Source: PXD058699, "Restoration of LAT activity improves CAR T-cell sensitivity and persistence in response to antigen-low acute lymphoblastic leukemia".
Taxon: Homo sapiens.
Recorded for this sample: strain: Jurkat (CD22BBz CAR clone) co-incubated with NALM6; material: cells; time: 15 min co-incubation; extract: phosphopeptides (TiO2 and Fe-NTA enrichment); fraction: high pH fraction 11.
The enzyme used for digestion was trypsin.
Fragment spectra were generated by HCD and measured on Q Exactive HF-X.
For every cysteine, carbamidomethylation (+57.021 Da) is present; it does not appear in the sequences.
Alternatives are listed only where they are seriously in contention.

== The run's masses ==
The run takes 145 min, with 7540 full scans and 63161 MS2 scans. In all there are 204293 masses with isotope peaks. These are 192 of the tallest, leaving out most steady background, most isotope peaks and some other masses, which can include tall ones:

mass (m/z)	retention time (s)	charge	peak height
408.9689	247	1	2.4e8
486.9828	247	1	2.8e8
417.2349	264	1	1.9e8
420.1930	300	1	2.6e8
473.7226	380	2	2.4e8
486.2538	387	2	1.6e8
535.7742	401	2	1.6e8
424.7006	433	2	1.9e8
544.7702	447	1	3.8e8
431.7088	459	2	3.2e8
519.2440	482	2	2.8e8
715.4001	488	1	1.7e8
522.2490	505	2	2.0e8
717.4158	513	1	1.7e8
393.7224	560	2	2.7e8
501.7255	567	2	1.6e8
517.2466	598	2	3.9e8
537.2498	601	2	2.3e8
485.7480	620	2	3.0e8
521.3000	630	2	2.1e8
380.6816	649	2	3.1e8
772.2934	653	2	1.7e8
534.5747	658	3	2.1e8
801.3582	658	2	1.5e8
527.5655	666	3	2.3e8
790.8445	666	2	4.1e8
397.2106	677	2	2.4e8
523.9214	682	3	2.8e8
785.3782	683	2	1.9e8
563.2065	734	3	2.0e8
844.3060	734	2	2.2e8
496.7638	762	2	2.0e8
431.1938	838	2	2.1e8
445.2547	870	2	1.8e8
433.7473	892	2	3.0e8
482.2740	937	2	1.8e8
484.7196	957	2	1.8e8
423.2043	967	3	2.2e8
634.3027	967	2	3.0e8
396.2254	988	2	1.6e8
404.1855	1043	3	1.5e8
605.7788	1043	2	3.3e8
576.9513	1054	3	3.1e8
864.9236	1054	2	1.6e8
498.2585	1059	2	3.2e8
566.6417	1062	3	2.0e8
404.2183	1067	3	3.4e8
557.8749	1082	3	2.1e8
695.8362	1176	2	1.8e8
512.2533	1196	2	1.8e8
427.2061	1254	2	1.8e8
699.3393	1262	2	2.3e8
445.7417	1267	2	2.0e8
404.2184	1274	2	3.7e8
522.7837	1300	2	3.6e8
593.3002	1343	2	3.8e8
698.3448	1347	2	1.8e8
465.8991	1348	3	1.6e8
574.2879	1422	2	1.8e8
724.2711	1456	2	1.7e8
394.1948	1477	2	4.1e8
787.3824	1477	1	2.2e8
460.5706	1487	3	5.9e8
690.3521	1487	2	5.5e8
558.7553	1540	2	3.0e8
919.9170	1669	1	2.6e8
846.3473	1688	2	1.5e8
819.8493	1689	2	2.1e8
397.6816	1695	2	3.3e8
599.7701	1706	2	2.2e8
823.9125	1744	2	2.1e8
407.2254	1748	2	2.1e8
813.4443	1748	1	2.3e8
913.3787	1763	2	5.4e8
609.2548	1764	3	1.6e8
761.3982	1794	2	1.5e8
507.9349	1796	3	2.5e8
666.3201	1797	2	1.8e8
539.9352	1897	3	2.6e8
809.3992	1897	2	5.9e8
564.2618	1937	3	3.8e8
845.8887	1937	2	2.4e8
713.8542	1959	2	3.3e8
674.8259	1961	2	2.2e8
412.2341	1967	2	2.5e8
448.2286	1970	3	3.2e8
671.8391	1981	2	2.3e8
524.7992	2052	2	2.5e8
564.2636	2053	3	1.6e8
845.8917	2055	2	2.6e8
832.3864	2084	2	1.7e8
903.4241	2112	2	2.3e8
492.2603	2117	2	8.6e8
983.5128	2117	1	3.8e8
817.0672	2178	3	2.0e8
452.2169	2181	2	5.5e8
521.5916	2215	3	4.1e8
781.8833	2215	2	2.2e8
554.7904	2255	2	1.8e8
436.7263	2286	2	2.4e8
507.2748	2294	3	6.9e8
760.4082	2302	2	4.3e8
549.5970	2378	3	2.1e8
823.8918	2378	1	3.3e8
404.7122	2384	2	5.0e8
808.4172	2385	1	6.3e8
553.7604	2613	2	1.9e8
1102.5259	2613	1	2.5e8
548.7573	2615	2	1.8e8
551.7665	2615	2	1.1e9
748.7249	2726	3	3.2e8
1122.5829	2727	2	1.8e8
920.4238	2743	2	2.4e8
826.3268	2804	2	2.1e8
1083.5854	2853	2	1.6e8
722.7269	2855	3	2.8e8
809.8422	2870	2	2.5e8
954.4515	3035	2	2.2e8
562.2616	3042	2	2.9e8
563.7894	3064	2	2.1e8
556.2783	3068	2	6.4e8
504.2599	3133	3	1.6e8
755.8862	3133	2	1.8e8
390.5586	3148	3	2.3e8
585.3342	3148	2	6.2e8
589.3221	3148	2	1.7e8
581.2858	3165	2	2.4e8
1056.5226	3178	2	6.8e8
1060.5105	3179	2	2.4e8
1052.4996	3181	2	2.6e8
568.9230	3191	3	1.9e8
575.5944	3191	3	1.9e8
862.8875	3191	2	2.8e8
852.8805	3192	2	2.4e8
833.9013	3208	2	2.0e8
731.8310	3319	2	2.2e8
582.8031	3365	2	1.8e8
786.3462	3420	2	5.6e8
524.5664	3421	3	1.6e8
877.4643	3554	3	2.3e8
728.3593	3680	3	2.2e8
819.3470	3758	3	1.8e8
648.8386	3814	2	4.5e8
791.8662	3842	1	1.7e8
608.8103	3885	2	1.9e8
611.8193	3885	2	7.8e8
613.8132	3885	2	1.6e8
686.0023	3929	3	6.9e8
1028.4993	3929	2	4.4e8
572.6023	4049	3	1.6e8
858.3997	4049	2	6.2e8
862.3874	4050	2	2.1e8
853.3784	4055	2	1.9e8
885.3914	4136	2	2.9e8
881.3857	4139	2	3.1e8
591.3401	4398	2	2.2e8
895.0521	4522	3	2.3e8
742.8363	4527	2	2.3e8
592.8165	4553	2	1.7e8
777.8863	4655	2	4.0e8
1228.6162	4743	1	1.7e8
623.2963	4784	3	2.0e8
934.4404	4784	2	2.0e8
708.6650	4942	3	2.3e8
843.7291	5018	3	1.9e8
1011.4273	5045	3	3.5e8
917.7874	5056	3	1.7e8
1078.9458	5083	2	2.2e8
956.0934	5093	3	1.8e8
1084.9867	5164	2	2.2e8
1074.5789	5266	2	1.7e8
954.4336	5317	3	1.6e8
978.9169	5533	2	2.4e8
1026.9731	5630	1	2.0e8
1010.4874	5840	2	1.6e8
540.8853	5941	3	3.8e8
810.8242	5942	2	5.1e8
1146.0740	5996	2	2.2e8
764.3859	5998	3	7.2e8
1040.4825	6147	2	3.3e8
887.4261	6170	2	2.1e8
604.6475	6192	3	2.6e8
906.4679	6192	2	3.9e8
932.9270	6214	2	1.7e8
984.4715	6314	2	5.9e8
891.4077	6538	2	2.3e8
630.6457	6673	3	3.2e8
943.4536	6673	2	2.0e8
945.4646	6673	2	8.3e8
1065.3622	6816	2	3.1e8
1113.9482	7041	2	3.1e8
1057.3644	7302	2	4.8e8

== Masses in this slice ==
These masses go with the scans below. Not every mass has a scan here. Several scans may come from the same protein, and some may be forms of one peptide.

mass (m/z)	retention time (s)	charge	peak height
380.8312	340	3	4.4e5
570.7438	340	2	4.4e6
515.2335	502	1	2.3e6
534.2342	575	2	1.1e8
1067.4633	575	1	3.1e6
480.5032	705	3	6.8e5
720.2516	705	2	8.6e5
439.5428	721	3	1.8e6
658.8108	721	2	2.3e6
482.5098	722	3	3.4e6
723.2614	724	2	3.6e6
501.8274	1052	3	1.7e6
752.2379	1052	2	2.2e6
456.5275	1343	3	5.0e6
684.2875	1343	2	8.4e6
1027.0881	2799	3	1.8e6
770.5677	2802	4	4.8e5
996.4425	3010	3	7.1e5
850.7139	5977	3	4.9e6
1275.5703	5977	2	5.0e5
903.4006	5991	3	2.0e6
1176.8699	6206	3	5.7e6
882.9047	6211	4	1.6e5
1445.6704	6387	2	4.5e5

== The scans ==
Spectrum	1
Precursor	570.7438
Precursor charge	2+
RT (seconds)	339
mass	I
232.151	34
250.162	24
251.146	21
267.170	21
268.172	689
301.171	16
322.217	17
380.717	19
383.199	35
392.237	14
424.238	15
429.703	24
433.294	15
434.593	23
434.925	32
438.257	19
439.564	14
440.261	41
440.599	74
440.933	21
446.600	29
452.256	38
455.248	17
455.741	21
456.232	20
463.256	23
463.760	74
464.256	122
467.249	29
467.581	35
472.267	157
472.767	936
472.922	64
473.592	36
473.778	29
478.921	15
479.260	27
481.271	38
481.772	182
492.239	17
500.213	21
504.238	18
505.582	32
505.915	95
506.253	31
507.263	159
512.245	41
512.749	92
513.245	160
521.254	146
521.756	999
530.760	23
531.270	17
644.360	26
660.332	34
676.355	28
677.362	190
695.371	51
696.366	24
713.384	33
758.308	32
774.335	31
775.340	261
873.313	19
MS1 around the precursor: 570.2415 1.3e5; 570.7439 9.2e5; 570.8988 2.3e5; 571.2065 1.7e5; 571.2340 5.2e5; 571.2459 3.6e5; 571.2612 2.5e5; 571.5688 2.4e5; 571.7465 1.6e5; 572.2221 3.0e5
Rank 1: S[Phospho]R[Label:13C(6)]S[Phospho]K[Label:2H(4)]EDSR[Label:13C(6)]
Match confidence: 0.99
Source protein: Transformer-2 protein homolog beta (TRA2B, P62995)
Ion assignments:
ion	m/z
y2	268.17
y3	383.20
y4	512.25
y5	644.36
b6	873.31
y2-H2O	250.16
y2-NH3	251.15
y6-H3PO4	713.38
y7-H3PO4^2	438.26
b2-H3PO4	232.15
b4-H3PO4	531.27
b6-H3PO4	775.34
precursor-H3PO4^2	521.76

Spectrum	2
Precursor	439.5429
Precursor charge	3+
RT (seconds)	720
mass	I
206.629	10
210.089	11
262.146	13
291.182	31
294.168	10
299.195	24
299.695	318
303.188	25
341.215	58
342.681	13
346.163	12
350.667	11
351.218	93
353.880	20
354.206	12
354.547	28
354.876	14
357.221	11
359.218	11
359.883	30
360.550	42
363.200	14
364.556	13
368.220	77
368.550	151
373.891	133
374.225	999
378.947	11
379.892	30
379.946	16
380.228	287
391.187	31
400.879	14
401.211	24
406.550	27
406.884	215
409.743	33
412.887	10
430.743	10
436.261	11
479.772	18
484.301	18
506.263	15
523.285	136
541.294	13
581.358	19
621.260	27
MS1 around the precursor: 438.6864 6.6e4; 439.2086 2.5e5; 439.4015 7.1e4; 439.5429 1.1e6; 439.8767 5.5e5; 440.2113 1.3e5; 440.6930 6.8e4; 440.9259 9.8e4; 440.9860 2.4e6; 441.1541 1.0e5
Rank 1: S[Phospho]AR[Label:13C(6)]HT[Phospho]PAR[Label:13C(6)]SR[Label:13C(6)]
Match confidence: 0.85
Source protein: Transformer-2 protein homolog beta (TRA2B, P62995)
Ion assignments:
ion	m/z
y5^2	299.70
y4-NH3	484.30
y5-NH3	581.36
y5-NH3^2	291.18
y6-H3PO4^2	341.22
y7-H3PO4^2	409.74
b3-H3PO4	303.19
b5-H3PO4	621.26
precursor-H3PO4^3	406.88

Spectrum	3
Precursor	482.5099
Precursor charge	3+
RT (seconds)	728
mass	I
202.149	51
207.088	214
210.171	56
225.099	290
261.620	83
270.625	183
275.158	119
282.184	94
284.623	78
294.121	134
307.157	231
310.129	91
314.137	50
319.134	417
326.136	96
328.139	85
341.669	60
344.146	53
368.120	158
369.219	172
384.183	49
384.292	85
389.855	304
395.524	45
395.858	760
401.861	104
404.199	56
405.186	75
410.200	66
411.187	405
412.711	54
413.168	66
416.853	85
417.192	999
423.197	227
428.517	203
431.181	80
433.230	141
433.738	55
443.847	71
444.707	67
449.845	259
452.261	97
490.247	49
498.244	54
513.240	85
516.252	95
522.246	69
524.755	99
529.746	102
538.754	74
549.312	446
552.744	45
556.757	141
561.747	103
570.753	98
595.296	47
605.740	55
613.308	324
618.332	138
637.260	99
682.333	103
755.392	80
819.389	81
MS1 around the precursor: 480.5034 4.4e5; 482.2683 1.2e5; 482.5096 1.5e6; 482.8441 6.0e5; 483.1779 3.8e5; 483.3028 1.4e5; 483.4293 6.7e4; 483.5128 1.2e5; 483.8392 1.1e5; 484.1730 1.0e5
Rank 1: HSHS[Phospho]HS[Phospho]PM[Oxidation]STR[Label:13C(6)]
Match confidence: 0.60
Alternative assignments: HS[Phospho]HSHS[Phospho]PM[Oxidation]STR[Label:13C(6)] (confidence 0.40)
The peaks do not settle the modification site.
Source protein: Transformer-2 protein homolog beta (TRA2B, P62995)
Ion assignments, taking the likeliest candidate:
ion	m/z
y2	282.18
y3	369.22
y4	516.25
y5	613.31
y5^2	307.16
b2	225.10
y4-H2O	498.24
y5-CH4SO	549.31
y5-H2O	595.30
y5-CH4SO^2	275.16
y6-H3PO4	682.33
y6-H3PO4^2	341.67
y7-H3PO4	819.39
y7-H3PO4^2	410.20
y10-H3PO4^2	605.74
b2-H2O	207.09
b3-H2O	344.15
b4-H3PO4	431.18
b5-H3PO4^2	284.62
b6-H3PO4^2	368.12
precursor-H3PO4^3	449.85

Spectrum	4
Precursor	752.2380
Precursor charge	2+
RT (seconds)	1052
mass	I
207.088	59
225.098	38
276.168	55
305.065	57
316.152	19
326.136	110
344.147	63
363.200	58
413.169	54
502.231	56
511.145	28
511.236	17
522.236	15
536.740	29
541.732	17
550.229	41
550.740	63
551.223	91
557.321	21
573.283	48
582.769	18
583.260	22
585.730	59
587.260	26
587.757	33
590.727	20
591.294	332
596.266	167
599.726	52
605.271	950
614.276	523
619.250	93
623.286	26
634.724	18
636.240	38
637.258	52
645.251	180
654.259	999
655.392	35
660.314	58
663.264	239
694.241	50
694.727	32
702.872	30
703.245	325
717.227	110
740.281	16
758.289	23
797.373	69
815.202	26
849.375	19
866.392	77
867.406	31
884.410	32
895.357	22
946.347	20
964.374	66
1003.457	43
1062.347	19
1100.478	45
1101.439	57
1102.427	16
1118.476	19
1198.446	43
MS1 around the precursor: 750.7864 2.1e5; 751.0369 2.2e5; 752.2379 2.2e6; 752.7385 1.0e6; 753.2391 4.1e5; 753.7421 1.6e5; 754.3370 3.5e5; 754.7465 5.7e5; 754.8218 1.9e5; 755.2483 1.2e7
Rank 1: HS[Phospho]HS[Phospho]HS[Phospho]PMSTR
Match confidence: 0.99
Source protein: Transformer-2 protein homolog beta (TRA2B, P62995)
Ion assignments:
ion	m/z
y2	276.17
y3	363.20
y5	591.29
y6	758.29
y7	895.36
y8	1062.35
b2	305.07
y5-H2O	573.28
y6-H3PO4	660.31
y6-H2O	740.28
y7-H3PO4	797.37
y8-H3PO4	964.37
y9-H3PO4	1101.44
y9-H3PO4^2	551.22
y10-H3PO4^2	634.72
b2-H3PO4	207.09
b3-H3PO4	344.15
b4-H3PO4	511.15
b6-H3PO4	815.20
precursor-H3PO4^2	703.25

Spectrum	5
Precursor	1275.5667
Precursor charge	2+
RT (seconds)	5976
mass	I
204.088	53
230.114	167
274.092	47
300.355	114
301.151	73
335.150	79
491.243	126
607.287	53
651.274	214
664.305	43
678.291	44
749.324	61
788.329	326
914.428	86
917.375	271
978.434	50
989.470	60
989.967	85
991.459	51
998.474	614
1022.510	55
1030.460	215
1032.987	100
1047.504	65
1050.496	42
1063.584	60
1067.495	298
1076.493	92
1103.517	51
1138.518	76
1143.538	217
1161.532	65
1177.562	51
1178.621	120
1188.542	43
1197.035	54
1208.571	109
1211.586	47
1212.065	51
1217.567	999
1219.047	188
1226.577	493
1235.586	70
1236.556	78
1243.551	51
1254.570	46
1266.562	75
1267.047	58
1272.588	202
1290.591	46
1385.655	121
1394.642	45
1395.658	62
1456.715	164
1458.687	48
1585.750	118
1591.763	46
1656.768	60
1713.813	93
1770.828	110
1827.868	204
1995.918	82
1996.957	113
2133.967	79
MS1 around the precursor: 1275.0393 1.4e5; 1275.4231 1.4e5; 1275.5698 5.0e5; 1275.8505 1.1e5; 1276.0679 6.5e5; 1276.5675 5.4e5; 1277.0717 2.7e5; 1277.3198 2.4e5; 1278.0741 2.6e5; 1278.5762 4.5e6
Rank 1: SAAASS[Phospho]PAGGGAEALELLEHCGVCR
Match confidence: 0.98
Source protein: Transcription intermediary factor 1-beta (TRIM28, Q13263)
Ion assignments:
ion	m/z
y2	335.15
y4	491.24
y5	651.27
y6	788.33
y7	917.38
y8	1030.46
y9	1143.54
y10	1272.59
y11	1385.66
y12	1456.72
y13	1585.75
y14	1656.77
y15	1713.81
y16	1770.83
y17	1827.87
y17^2	914.43
y19	1995.92
y19^2	998.47
b3	230.11
b4	301.15
y10-H2O	1254.57
y19-H2O^2	989.47
y19-NH3^2	989.97
y20-H3PO4^2	1032.99
y21-H3PO4^2	1076.49
precursor-H3PO4^2	1226.58
precursor-H2O^2	1266.56
precursor-NH3^2	1267.05

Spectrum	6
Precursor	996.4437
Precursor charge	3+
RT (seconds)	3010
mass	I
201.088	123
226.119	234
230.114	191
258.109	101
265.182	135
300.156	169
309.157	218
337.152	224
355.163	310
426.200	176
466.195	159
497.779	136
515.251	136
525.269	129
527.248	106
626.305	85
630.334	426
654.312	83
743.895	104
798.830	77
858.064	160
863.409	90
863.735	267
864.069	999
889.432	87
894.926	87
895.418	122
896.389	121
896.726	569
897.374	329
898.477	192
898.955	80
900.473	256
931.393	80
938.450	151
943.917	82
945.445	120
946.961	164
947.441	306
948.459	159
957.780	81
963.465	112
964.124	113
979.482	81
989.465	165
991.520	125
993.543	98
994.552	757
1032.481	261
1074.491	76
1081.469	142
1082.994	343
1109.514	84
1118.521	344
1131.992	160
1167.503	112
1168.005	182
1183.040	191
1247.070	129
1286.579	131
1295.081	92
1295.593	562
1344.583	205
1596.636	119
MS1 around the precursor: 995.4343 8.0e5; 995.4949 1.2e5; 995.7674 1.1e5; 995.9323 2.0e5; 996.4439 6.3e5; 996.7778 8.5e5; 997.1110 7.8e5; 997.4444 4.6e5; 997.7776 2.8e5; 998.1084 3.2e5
Rank 1: VAEPGAEATSSTGEESGS[Phospho]EHPPAVPMHNK[Label:2H(4)]
Match confidence: 0.50
Alternative assignments: VAEPGAEATSSTGEES[Phospho]GSEHPPAVPMHNK[Label:2H(4)] (confidence 0.35)
The peaks do not settle the modification site.
Source protein: Ribosomal RNA processing protein 1 homolog B (RRP1B, Q14684)
Ion assignments, taking the likeliest candidate:
ion	m/z
y2	265.18
y5	630.33
y9	994.55
y9^2	497.78
y17^2	943.92
y20^2	1081.47
y21^2	1131.99
y22^2	1167.50
y26^2	1344.58
y26^3	896.73
b3	300.16
b6	525.27
b7	654.31
y17-H3PO4^2	894.93
y18-H3PO4^2	945.45
y20-H3PO4^2	1032.48
y21-H3PO4^2	1082.99
y22-H3PO4^2	1118.52
y23-H3PO4^2	1183.04
y25-H3PO4^2	1247.07
y26-H3PO4^2	1295.59
b10-H2O	895.42
internal-PGA	226.12
internal-GAE	258.11
internal-AEPG	355.16
internal-PGAEA	426.20
internal-PGAEAT	527.25
y22^2 13C	1168.01

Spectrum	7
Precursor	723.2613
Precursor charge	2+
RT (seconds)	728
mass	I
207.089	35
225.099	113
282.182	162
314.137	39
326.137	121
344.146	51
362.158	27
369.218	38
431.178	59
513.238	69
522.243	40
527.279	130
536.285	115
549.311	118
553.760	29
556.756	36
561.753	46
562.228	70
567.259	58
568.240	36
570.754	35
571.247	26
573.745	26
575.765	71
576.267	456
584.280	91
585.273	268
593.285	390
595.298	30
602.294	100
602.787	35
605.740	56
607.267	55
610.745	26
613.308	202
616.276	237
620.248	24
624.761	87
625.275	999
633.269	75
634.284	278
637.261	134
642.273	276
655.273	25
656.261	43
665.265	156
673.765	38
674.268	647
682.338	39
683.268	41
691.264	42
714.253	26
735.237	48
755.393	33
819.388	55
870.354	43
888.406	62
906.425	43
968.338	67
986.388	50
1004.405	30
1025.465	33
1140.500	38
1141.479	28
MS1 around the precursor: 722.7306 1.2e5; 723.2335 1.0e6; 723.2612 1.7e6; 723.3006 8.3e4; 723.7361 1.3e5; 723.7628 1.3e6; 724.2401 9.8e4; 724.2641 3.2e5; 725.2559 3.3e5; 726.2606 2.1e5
Rank 1: HSHS[Phospho]HS[Phospho]PM[Oxidation]STR[Label:13C(6)]
Match confidence: 0.90
Alternative assignments: HS[Phospho]HSHS[Phospho]PM[Oxidation]STR[Label:13C(6)] (confidence 0.10)
The peaks do not settle the modification site.
Source protein: Transformer-2 protein homolog beta (TRA2B, P62995)
Ion assignments, taking the likeliest candidate:
ion	m/z
y3	369.22
y5	613.31
b2	225.10
b3	362.16
y5-CH4SO	549.31
y5-H2O	595.30
y7-H3PO4	819.39
y8-H3PO4	986.39
y9-H3PO4^2	562.23
y10-H3PO4^2	605.74
b2-H2O	207.09
b3-H2O	344.15
b4-H3PO4	431.18
b5-H3PO4	568.24
b6-H3PO4	735.24
precursor-H3PO4^2	674.27
precursor-CH4SO^2	691.26
precursor-H2O^2	714.25

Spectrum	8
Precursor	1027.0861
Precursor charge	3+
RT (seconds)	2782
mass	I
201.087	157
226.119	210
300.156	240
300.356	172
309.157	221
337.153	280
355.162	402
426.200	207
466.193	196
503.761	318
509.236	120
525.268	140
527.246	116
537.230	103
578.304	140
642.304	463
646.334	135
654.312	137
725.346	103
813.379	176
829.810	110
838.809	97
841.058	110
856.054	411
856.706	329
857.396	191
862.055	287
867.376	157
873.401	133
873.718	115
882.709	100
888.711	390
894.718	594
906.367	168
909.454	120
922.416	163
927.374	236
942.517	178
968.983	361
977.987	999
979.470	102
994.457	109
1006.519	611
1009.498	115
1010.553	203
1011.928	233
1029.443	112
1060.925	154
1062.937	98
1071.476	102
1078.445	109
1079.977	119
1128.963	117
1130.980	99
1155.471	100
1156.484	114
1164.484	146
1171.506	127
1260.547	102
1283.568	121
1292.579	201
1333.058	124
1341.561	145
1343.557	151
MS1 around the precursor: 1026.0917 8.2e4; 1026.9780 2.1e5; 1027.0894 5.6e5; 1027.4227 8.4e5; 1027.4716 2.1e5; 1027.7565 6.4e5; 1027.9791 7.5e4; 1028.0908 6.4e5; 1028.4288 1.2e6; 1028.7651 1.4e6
Rank 1: VAEPGAEATSSTGEES[Phospho]GS[Phospho]EHPPAVPM[Oxidation]HNK
Match confidence: 0.20
Alternative assignments: VAEPGAEATS[Phospho]STGEESGS[Phospho]EHPPAVPM[Oxidation]HNK (confidence 0.15); VAEPGAEATS[Phospho]STGEES[Phospho]GSEHPPAVPM[Oxidation]HNK (confidence 0.10); VAEPGAEATSS[Phospho]TGEESGS[Phospho]EHPPAVPM[Oxidation]HNK (confidence 0.10)
The peaks do not settle the modification site.
Source protein: Ribosomal RNA processing protein 1 homolog B (RRP1B, Q14684), if the peptide is right
Ion assignments, taking the likeliest candidate:
ion	m/z
y5	642.30
y8	909.45
y9	1006.52
y9^2	503.76
y26^3	927.37
b3	300.16
b6	525.27
b7	654.31
b8	725.35
y5-CH4SO	578.30
y9-CH4SO	942.52
y20-H3PO4^2	1078.45
y21-H3PO4^2	1128.96
y22-H3PO4^2	1164.48
y26-H3PO4^2	1341.56
internal-PGA	226.12
internal-AEPG	355.16
internal-PGAEA	426.20
internal-PGAEAT	527.25

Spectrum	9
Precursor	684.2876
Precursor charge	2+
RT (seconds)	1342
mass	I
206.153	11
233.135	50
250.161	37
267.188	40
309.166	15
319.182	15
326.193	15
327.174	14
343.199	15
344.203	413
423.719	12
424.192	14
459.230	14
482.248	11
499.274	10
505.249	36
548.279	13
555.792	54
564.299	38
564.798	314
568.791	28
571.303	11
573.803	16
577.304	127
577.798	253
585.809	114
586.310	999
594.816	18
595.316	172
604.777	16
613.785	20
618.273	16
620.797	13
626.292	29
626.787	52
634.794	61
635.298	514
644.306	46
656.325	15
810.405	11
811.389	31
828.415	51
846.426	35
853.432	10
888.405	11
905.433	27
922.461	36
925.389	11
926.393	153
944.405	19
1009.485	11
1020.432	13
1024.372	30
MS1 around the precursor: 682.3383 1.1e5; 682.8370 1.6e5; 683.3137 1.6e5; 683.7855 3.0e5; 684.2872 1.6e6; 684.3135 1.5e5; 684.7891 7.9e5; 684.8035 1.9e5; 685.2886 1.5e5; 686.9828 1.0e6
Rank 1: SR[Label:13C(6)]S[Phospho]YS[Phospho]R[Label:13C(6)]DYR[Label:13C(6)]
Match confidence: 0.98
Source protein: Transformer-2 protein homolog beta (TRA2B, P62995)
Ion assignments:
ion	m/z
y2	344.20
y3	459.23
b2	250.16
b7	1024.37
y2-H2O	326.19
y2-NH3	327.17
y6-H3PO4	853.43
y7-H3PO4	1020.43
b2-NH3	233.14
b3-H3PO4	319.18
b4-H3PO4	482.25
b7-H3PO4	926.39
precursor-H3PO4^2	635.30

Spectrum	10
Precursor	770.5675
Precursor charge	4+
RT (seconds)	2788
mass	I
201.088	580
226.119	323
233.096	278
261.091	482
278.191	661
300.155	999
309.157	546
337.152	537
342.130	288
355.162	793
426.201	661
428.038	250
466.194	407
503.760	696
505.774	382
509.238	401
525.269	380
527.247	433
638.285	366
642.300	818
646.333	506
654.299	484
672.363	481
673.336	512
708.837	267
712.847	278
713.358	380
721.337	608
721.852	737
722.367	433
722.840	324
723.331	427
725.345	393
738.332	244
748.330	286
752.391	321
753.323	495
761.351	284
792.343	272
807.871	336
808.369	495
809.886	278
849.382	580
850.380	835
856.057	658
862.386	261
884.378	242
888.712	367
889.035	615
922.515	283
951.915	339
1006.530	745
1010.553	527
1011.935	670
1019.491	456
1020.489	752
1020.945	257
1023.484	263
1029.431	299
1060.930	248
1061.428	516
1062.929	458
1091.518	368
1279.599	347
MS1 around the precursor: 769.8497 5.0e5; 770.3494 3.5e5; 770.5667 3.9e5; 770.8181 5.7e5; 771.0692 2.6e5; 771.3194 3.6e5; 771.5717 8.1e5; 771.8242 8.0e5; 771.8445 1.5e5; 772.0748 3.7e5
Rank 1: VAEPGAEATSS[Phospho]TGEES[Phospho]GSEHPPAVPM[Oxidation]HNK
Match confidence: 0.35
Alternative assignments: VAEPGAEATS[Phospho]STGEES[Phospho]GSEHPPAVPM[Oxidation]HNK (confidence 0.25); VAEPGAEATSST[Phospho]GEES[Phospho]GSEHPPAVPM[Oxidation]HNK (confidence 0.15); VAEPGAEAT[Phospho]SSTGEES[Phospho]GSEHPPAVPM[Oxidation]HNK (confidence 0.05)
The peaks do not settle the modification site.
Source protein: Ribosomal RNA processing protein 1 homolog B (RRP1B, Q14684), if the peptide is right
Ion assignments, taking the likeliest candidate:
ion	m/z
y5	642.30
y9	1006.53
y9^2	503.76
y13^2	708.84
y14^2	792.34
b3	300.16
b6	525.27
b7	654.30
b8	725.35
y15-H3PO4^2	807.87
b9-H2O	808.37
internal-PGA	226.12
internal-AEPG	355.16
internal-PGAEA	426.20
internal-PGAEAT	527.25

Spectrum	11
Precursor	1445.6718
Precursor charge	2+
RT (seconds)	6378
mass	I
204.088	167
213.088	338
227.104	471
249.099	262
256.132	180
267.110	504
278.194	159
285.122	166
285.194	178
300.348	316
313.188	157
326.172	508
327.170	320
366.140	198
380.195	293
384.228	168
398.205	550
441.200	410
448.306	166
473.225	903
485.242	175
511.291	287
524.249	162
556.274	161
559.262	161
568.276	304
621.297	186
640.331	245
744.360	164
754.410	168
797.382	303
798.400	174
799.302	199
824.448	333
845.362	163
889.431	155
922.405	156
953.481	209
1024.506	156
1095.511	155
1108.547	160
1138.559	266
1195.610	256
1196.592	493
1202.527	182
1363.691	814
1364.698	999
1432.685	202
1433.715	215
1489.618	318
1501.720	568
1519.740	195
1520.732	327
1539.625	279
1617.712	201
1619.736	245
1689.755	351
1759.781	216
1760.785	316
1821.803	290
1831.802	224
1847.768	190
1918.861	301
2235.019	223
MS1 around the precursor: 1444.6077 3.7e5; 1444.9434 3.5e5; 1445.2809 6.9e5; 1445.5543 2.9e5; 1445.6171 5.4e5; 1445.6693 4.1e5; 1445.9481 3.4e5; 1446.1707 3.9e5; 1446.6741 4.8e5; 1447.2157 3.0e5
Rank 1: STAPSAAASASASAAASS[Phospho]PAGGGAEALELLEH
Match confidence: 0.60
Alternative assignments: STAPSAAASASASAAAS[Phospho]SPAGGGAEALELLEH (confidence 0.25)
The peaks do not settle the modification site.
Source protein: Transcription intermediary factor 1-beta (TRIM28, Q13263)
Ion assignments, taking the likeliest candidate:
ion	m/z
y2	285.12
y3	398.21
y4	511.29
y5	640.33
y7	824.45
y8	953.48
y11	1138.56
y12	1195.61
y14	1363.69
y16	1617.71
y18	1759.78
b9	744.36
y2-H2O	267.11
y3-H2O	380.20
y15-H3PO4	1432.69
y16-H3PO4	1519.74
b7-H2O	568.28
b10-H2O	797.38
internal-APS	256.13
y14 13C	1364.70
y16-H3PO4 13C	1520.73
y18 13C	1760.79

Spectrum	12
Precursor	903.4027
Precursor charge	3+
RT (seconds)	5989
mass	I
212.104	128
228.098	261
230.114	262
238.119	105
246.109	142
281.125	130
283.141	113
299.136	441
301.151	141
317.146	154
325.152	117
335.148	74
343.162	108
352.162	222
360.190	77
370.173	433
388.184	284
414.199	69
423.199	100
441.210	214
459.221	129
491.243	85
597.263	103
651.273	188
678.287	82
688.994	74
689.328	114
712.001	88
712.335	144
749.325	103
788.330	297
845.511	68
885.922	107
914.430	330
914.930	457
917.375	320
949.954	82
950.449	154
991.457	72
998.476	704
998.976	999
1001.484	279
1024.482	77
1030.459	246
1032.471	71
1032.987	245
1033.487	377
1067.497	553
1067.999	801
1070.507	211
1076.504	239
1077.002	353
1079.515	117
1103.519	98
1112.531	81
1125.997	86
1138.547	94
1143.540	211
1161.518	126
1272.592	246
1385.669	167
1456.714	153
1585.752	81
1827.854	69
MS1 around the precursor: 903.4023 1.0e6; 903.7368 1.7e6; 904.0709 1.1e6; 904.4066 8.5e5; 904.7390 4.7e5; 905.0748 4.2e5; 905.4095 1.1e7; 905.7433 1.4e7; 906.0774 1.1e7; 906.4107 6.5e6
Relative to scan 5, the neutral mass is about 158.07 Da heavier. Recurring here: scan 5's y9, y10, y11, y12, y13, y17, y17^2 and y19^2. Shifted by that mass: scan 5's b3 to 388.18 (b5 here), b4 to 459.22 (b6 here).
Rank 1: SASAAASS[Phospho]PAGGGAEALELLEHCGVCR
Match confidence: 0.99
Source protein: Transcription intermediary factor 1-beta (TRIM28, Q13263)
Ion assignments:
ion	m/z
y2	335.15
y4	491.24
y5	651.27
y6	788.33
y7	917.38
y8	1030.46
y9	1143.54
y10	1272.59
y11	1385.67
y12	1456.71
y13	1585.75
y16^2	885.92
y17	1827.85
y17^2	914.43
y18^2	949.95
y19^2	998.48
b3	246.11
b4	317.15
b5	388.18
b6	459.22
y20-H3PO4^2	1032.99
y21-H3PO4^2	1076.50
b3-H2O	228.10
b4-H2O	299.14
b5-H2O	370.17
b6-H2O	441.21
b9-H3PO4	712.34
b25-H3PO4^2	1138.55
a5	360.19
internal-ASA-H2O	212.10
internal-ASA	230.11
internal-PAGG	283.14
internal-ASAA	301.15
y17^2 13C	914.93
y18^2 13C	950.45
y19^2 13C	998.98
y20-H3PO4^2 13C	1033.49
y21-H3PO4^2 13C	1077.00

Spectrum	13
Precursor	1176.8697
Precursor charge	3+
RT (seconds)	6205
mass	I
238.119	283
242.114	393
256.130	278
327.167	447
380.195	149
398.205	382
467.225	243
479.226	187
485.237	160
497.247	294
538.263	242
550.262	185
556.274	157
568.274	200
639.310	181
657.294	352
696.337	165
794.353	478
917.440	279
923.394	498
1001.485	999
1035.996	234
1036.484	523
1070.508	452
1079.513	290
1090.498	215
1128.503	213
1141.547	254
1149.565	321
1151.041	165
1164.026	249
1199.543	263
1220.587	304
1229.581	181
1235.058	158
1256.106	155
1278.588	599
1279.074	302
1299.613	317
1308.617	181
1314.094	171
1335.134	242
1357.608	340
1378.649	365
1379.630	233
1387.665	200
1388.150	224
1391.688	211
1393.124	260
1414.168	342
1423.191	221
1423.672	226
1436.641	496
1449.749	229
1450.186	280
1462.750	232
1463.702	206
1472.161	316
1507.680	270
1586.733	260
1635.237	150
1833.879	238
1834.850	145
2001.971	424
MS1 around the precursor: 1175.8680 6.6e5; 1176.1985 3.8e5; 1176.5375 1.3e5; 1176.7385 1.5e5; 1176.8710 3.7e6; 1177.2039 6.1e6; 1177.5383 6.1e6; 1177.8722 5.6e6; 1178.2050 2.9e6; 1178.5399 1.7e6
Rank 1: STAPSAAASASASAAASS[Phospho]PAGGGAEALELLEHCGVCR[Label:13C(6)]
Match confidence: 0.98
Source protein: Transcription intermediary factor 1-beta (TRIM28, Q13263)
Ion assignments:
ion	m/z
y5	657.29
y6	794.35
y7	923.39
y8	1036.48
y9	1149.57
y10	1278.59
y11	1391.69
y12	1462.75
y17	1833.88
y17^2	917.44
y19	2001.97
y19^2	1001.49
y21^2	1128.50
y22^2	1164.03
y23^2	1199.54
y24^2	1235.06
y26^2	1314.09
y27^2	1357.61
y28^2	1393.12
y30^2	1472.16
y31^2	1507.68
y33^2	1586.73
y34^2	1635.24
y34^3	1090.50
b32^2	1436.64
y20-H3PO4^2	1036.00
y21-H3PO4^2	1079.51
y25-H3PO4^2	1229.58
y27-H3PO4^2	1308.62
y30-H3PO4^2	1423.19
b3-H2O	242.11
b7-H2O	568.27
b8-H2O	639.31
b32-H3PO4^2	1387.67
internal-APS-H2O	238.12
internal-APS	256.13
internal-APSA	327.17
internal-LEH	380.20
internal-PSAAA	398.21
internal-PSAAAS	485.24

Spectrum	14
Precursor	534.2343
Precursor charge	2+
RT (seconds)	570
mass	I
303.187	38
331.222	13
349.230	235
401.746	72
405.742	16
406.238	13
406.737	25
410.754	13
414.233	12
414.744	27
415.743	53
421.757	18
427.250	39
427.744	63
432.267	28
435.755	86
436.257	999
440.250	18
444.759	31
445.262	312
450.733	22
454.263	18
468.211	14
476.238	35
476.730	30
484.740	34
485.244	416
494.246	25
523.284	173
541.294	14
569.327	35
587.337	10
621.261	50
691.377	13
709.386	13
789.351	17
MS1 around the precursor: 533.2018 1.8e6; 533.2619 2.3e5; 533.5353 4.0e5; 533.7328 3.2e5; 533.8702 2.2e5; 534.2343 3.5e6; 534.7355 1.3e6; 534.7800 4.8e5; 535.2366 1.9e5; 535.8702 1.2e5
Rank 1: S[Phospho]AR[Label:13C(6)]HT[Phospho]PAR[Label:13C(6)]
Match confidence: 0.99
Source protein: Transformer-2 protein homolog beta (TRA2B, P62995)
Ion assignments:
ion	m/z
y3	349.23
y7^2	450.73
y4-H3PO4	432.27
y5-H3PO4	569.33
y7-H3PO4^2	401.75
b3-H3PO4	303.19
b4-H3PO4	440.25
b5-H3PO4	621.26
b7-H3PO4	789.35
precursor-H3PO4^2	485.24

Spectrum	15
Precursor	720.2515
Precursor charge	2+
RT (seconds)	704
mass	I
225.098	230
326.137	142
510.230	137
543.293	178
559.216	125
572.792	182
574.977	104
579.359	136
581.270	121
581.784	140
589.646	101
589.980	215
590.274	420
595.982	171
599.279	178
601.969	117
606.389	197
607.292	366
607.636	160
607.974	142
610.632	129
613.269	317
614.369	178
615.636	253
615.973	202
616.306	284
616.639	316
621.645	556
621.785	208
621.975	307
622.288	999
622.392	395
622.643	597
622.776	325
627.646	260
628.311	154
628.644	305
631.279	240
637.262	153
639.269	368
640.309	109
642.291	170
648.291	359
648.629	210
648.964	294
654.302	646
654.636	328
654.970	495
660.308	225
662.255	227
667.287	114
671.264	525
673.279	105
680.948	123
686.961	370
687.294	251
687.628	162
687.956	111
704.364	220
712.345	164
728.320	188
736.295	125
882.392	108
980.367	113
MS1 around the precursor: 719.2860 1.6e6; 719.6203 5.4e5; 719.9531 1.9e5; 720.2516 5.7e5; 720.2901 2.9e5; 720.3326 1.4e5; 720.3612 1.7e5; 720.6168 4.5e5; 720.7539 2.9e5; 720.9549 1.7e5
Rank 1: HSHS[Phospho]HS[Phospho]PM[Oxidation]STR
Match confidence: 0.90
Source protein: Transformer-2 protein homolog beta (TRA2B, P62995)
Ion assignments:
ion	m/z
y4	510.23
y5	607.29
b2	225.10
y8-H3PO4	980.37
y9-H3PO4^2	559.22
precursor-H3PO4^2	671.26

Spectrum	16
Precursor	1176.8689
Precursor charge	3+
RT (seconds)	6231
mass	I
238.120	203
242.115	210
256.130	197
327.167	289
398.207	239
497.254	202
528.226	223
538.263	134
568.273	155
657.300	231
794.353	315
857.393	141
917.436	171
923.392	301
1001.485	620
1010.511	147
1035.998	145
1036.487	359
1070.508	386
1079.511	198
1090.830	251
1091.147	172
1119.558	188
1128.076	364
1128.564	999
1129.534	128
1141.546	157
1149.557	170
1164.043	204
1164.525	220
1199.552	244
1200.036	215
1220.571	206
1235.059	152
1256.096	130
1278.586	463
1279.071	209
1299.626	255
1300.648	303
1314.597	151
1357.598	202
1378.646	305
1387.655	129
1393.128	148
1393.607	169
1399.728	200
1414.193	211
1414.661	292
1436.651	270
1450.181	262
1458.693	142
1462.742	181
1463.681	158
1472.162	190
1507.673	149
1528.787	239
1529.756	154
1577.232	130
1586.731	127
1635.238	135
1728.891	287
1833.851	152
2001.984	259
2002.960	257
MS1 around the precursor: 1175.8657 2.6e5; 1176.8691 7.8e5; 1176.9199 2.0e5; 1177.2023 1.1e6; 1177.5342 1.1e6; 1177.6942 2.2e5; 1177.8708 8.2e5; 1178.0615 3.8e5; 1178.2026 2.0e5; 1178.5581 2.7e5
The same precursor as scan 13 and at about the same time. The peaks in common include that scan's y23^2, y24^2, y27^2, y28^2, y30^2, y31^2, y33^2 and y34^2.
Rank 1: STAPSAAASASASAAASS[Phospho]PAGGGAEALELLEHCGVCR[Label:13C(6)]
Match confidence: 0.95
Source protein: Transcription intermediary factor 1-beta (TRIM28, Q13263)
Ion assignments:
ion	m/z
y4	497.25
y5	657.30
y6	794.35
y7	923.39
y8	1036.49
y9	1149.56
y10	1278.59
y12	1462.74
y17	1833.85
y17^2	917.44
y19	2001.98
y19^2	1001.49
y23^2	1199.55
y24^2	1235.06
y27^2	1357.60
y28^2	1393.13
y30^2	1472.16
y31^2	1507.67
y33^2	1586.73
y34^2	1635.24
b32^2	1436.65
y20-H3PO4^2	1036.00
y21-H3PO4^2	1079.51
y31-H3PO4^2	1458.69
b3-H2O	242.12
b7-H2O	568.27
b32-H3PO4^2	1387.66
internal-APS-H2O	238.12
internal-APS	256.13
internal-APSA	327.17
internal-PSAAA	398.21

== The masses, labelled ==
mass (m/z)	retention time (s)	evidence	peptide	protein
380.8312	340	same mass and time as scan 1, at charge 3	S[Phospho]R[Label:13C(6)]S[Phospho]K[Label:2H(4)]EDSR[Label:13C(6)]	TRA2B
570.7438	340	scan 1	S[Phospho]R[Label:13C(6)]S[Phospho]K[Label:2H(4)]EDSR[Label:13C(6)]	TRA2B
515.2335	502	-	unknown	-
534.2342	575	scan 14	S[Phospho]AR[Label:13C(6)]HT[Phospho]PAR[Label:13C(6)]	TRA2B
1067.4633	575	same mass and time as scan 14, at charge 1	S[Phospho]AR[Label:13C(6)]HT[Phospho]PAR[Label:13C(6)]	TRA2B
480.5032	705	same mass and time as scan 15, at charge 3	HSHS[Phospho]HS[Phospho]PM[Oxidation]STR	TRA2B
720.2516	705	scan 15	HSHS[Phospho]HS[Phospho]PM[Oxidation]STR	TRA2B
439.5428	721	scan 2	S[Phospho]AR[Label:13C(6)]HT[Phospho]PAR[Label:13C(6)]SR[Label:13C(6)]	TRA2B
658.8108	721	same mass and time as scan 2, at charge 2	S[Phospho]AR[Label:13C(6)]HT[Phospho]PAR[Label:13C(6)]SR[Label:13C(6)]	TRA2B
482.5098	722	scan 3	HSHS[Phospho]HS[Phospho]PM[Oxidation]STR[Label:13C(6)] (site uncertain)	TRA2B
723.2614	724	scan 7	HSHS[Phospho]HS[Phospho]PM[Oxidation]STR[Label:13C(6)] (site uncertain)	TRA2B
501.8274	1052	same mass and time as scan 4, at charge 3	HS[Phospho]HS[Phospho]HS[Phospho]PMSTR	TRA2B
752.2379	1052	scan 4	HS[Phospho]HS[Phospho]HS[Phospho]PMSTR	TRA2B
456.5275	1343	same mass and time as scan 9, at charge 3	SR[Label:13C(6)]S[Phospho]YS[Phospho]R[Label:13C(6)]DYR[Label:13C(6)]	TRA2B
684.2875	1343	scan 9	SR[Label:13C(6)]S[Phospho]YS[Phospho]R[Label:13C(6)]DYR[Label:13C(6)]	TRA2B
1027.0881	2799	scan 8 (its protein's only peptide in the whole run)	VAEPGAEATSSTGEES[Phospho]GS[Phospho]EHPPAVPM[Oxidation]HNK (only a guess)	RRP1B, if the peptide is right (rests on one peptide)
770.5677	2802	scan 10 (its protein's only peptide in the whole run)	VAEPGAEATSS[Phospho]TGEES[Phospho]GSEHPPAVPM[Oxidation]HNK (only a guess)	RRP1B, if the peptide is right (rests on one peptide)
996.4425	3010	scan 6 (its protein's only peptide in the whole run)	VAEPGAEATSSTGEESGS[Phospho]EHPPAVPMHNK[Label:2H(4)] (site uncertain)	RRP1B (rests on one peptide)
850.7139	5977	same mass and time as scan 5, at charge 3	SAAASS[Phospho]PAGGGAEALELLEHCGVCR	TRIM28
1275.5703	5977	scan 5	SAAASS[Phospho]PAGGGAEALELLEHCGVCR	TRIM28
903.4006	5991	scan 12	SASAAASS[Phospho]PAGGGAEALELLEHCGVCR	TRIM28
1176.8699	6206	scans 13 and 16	STAPSAAASASASAAASS[Phospho]PAGGGAEALELLEHCGVCR[Label:13C(6)]	TRIM28
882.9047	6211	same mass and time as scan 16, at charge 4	STAPSAAASASASAAASS[Phospho]PAGGGAEALELLEHCGVCR[Label:13C(6)]	TRIM28
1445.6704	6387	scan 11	STAPSAAASASASAAASS[Phospho]PAGGGAEALELLEH (site uncertain)	TRIM28

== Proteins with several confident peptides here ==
- Scans 1, 2, 3, 4, 7, 9, 14 and 15: 5 peptides of Transformer-2 protein homolog beta (TRA2B, P62995). These scans cover residues 29-44, 83-91 and 94-104 of its 288 residues.
- Scans 5, 11, 12, 13 and 16: 4 peptides of Transcription intermediary factor 1-beta (TRIM28, Q13263). These scans cover residues 33-69 of its 835 residues.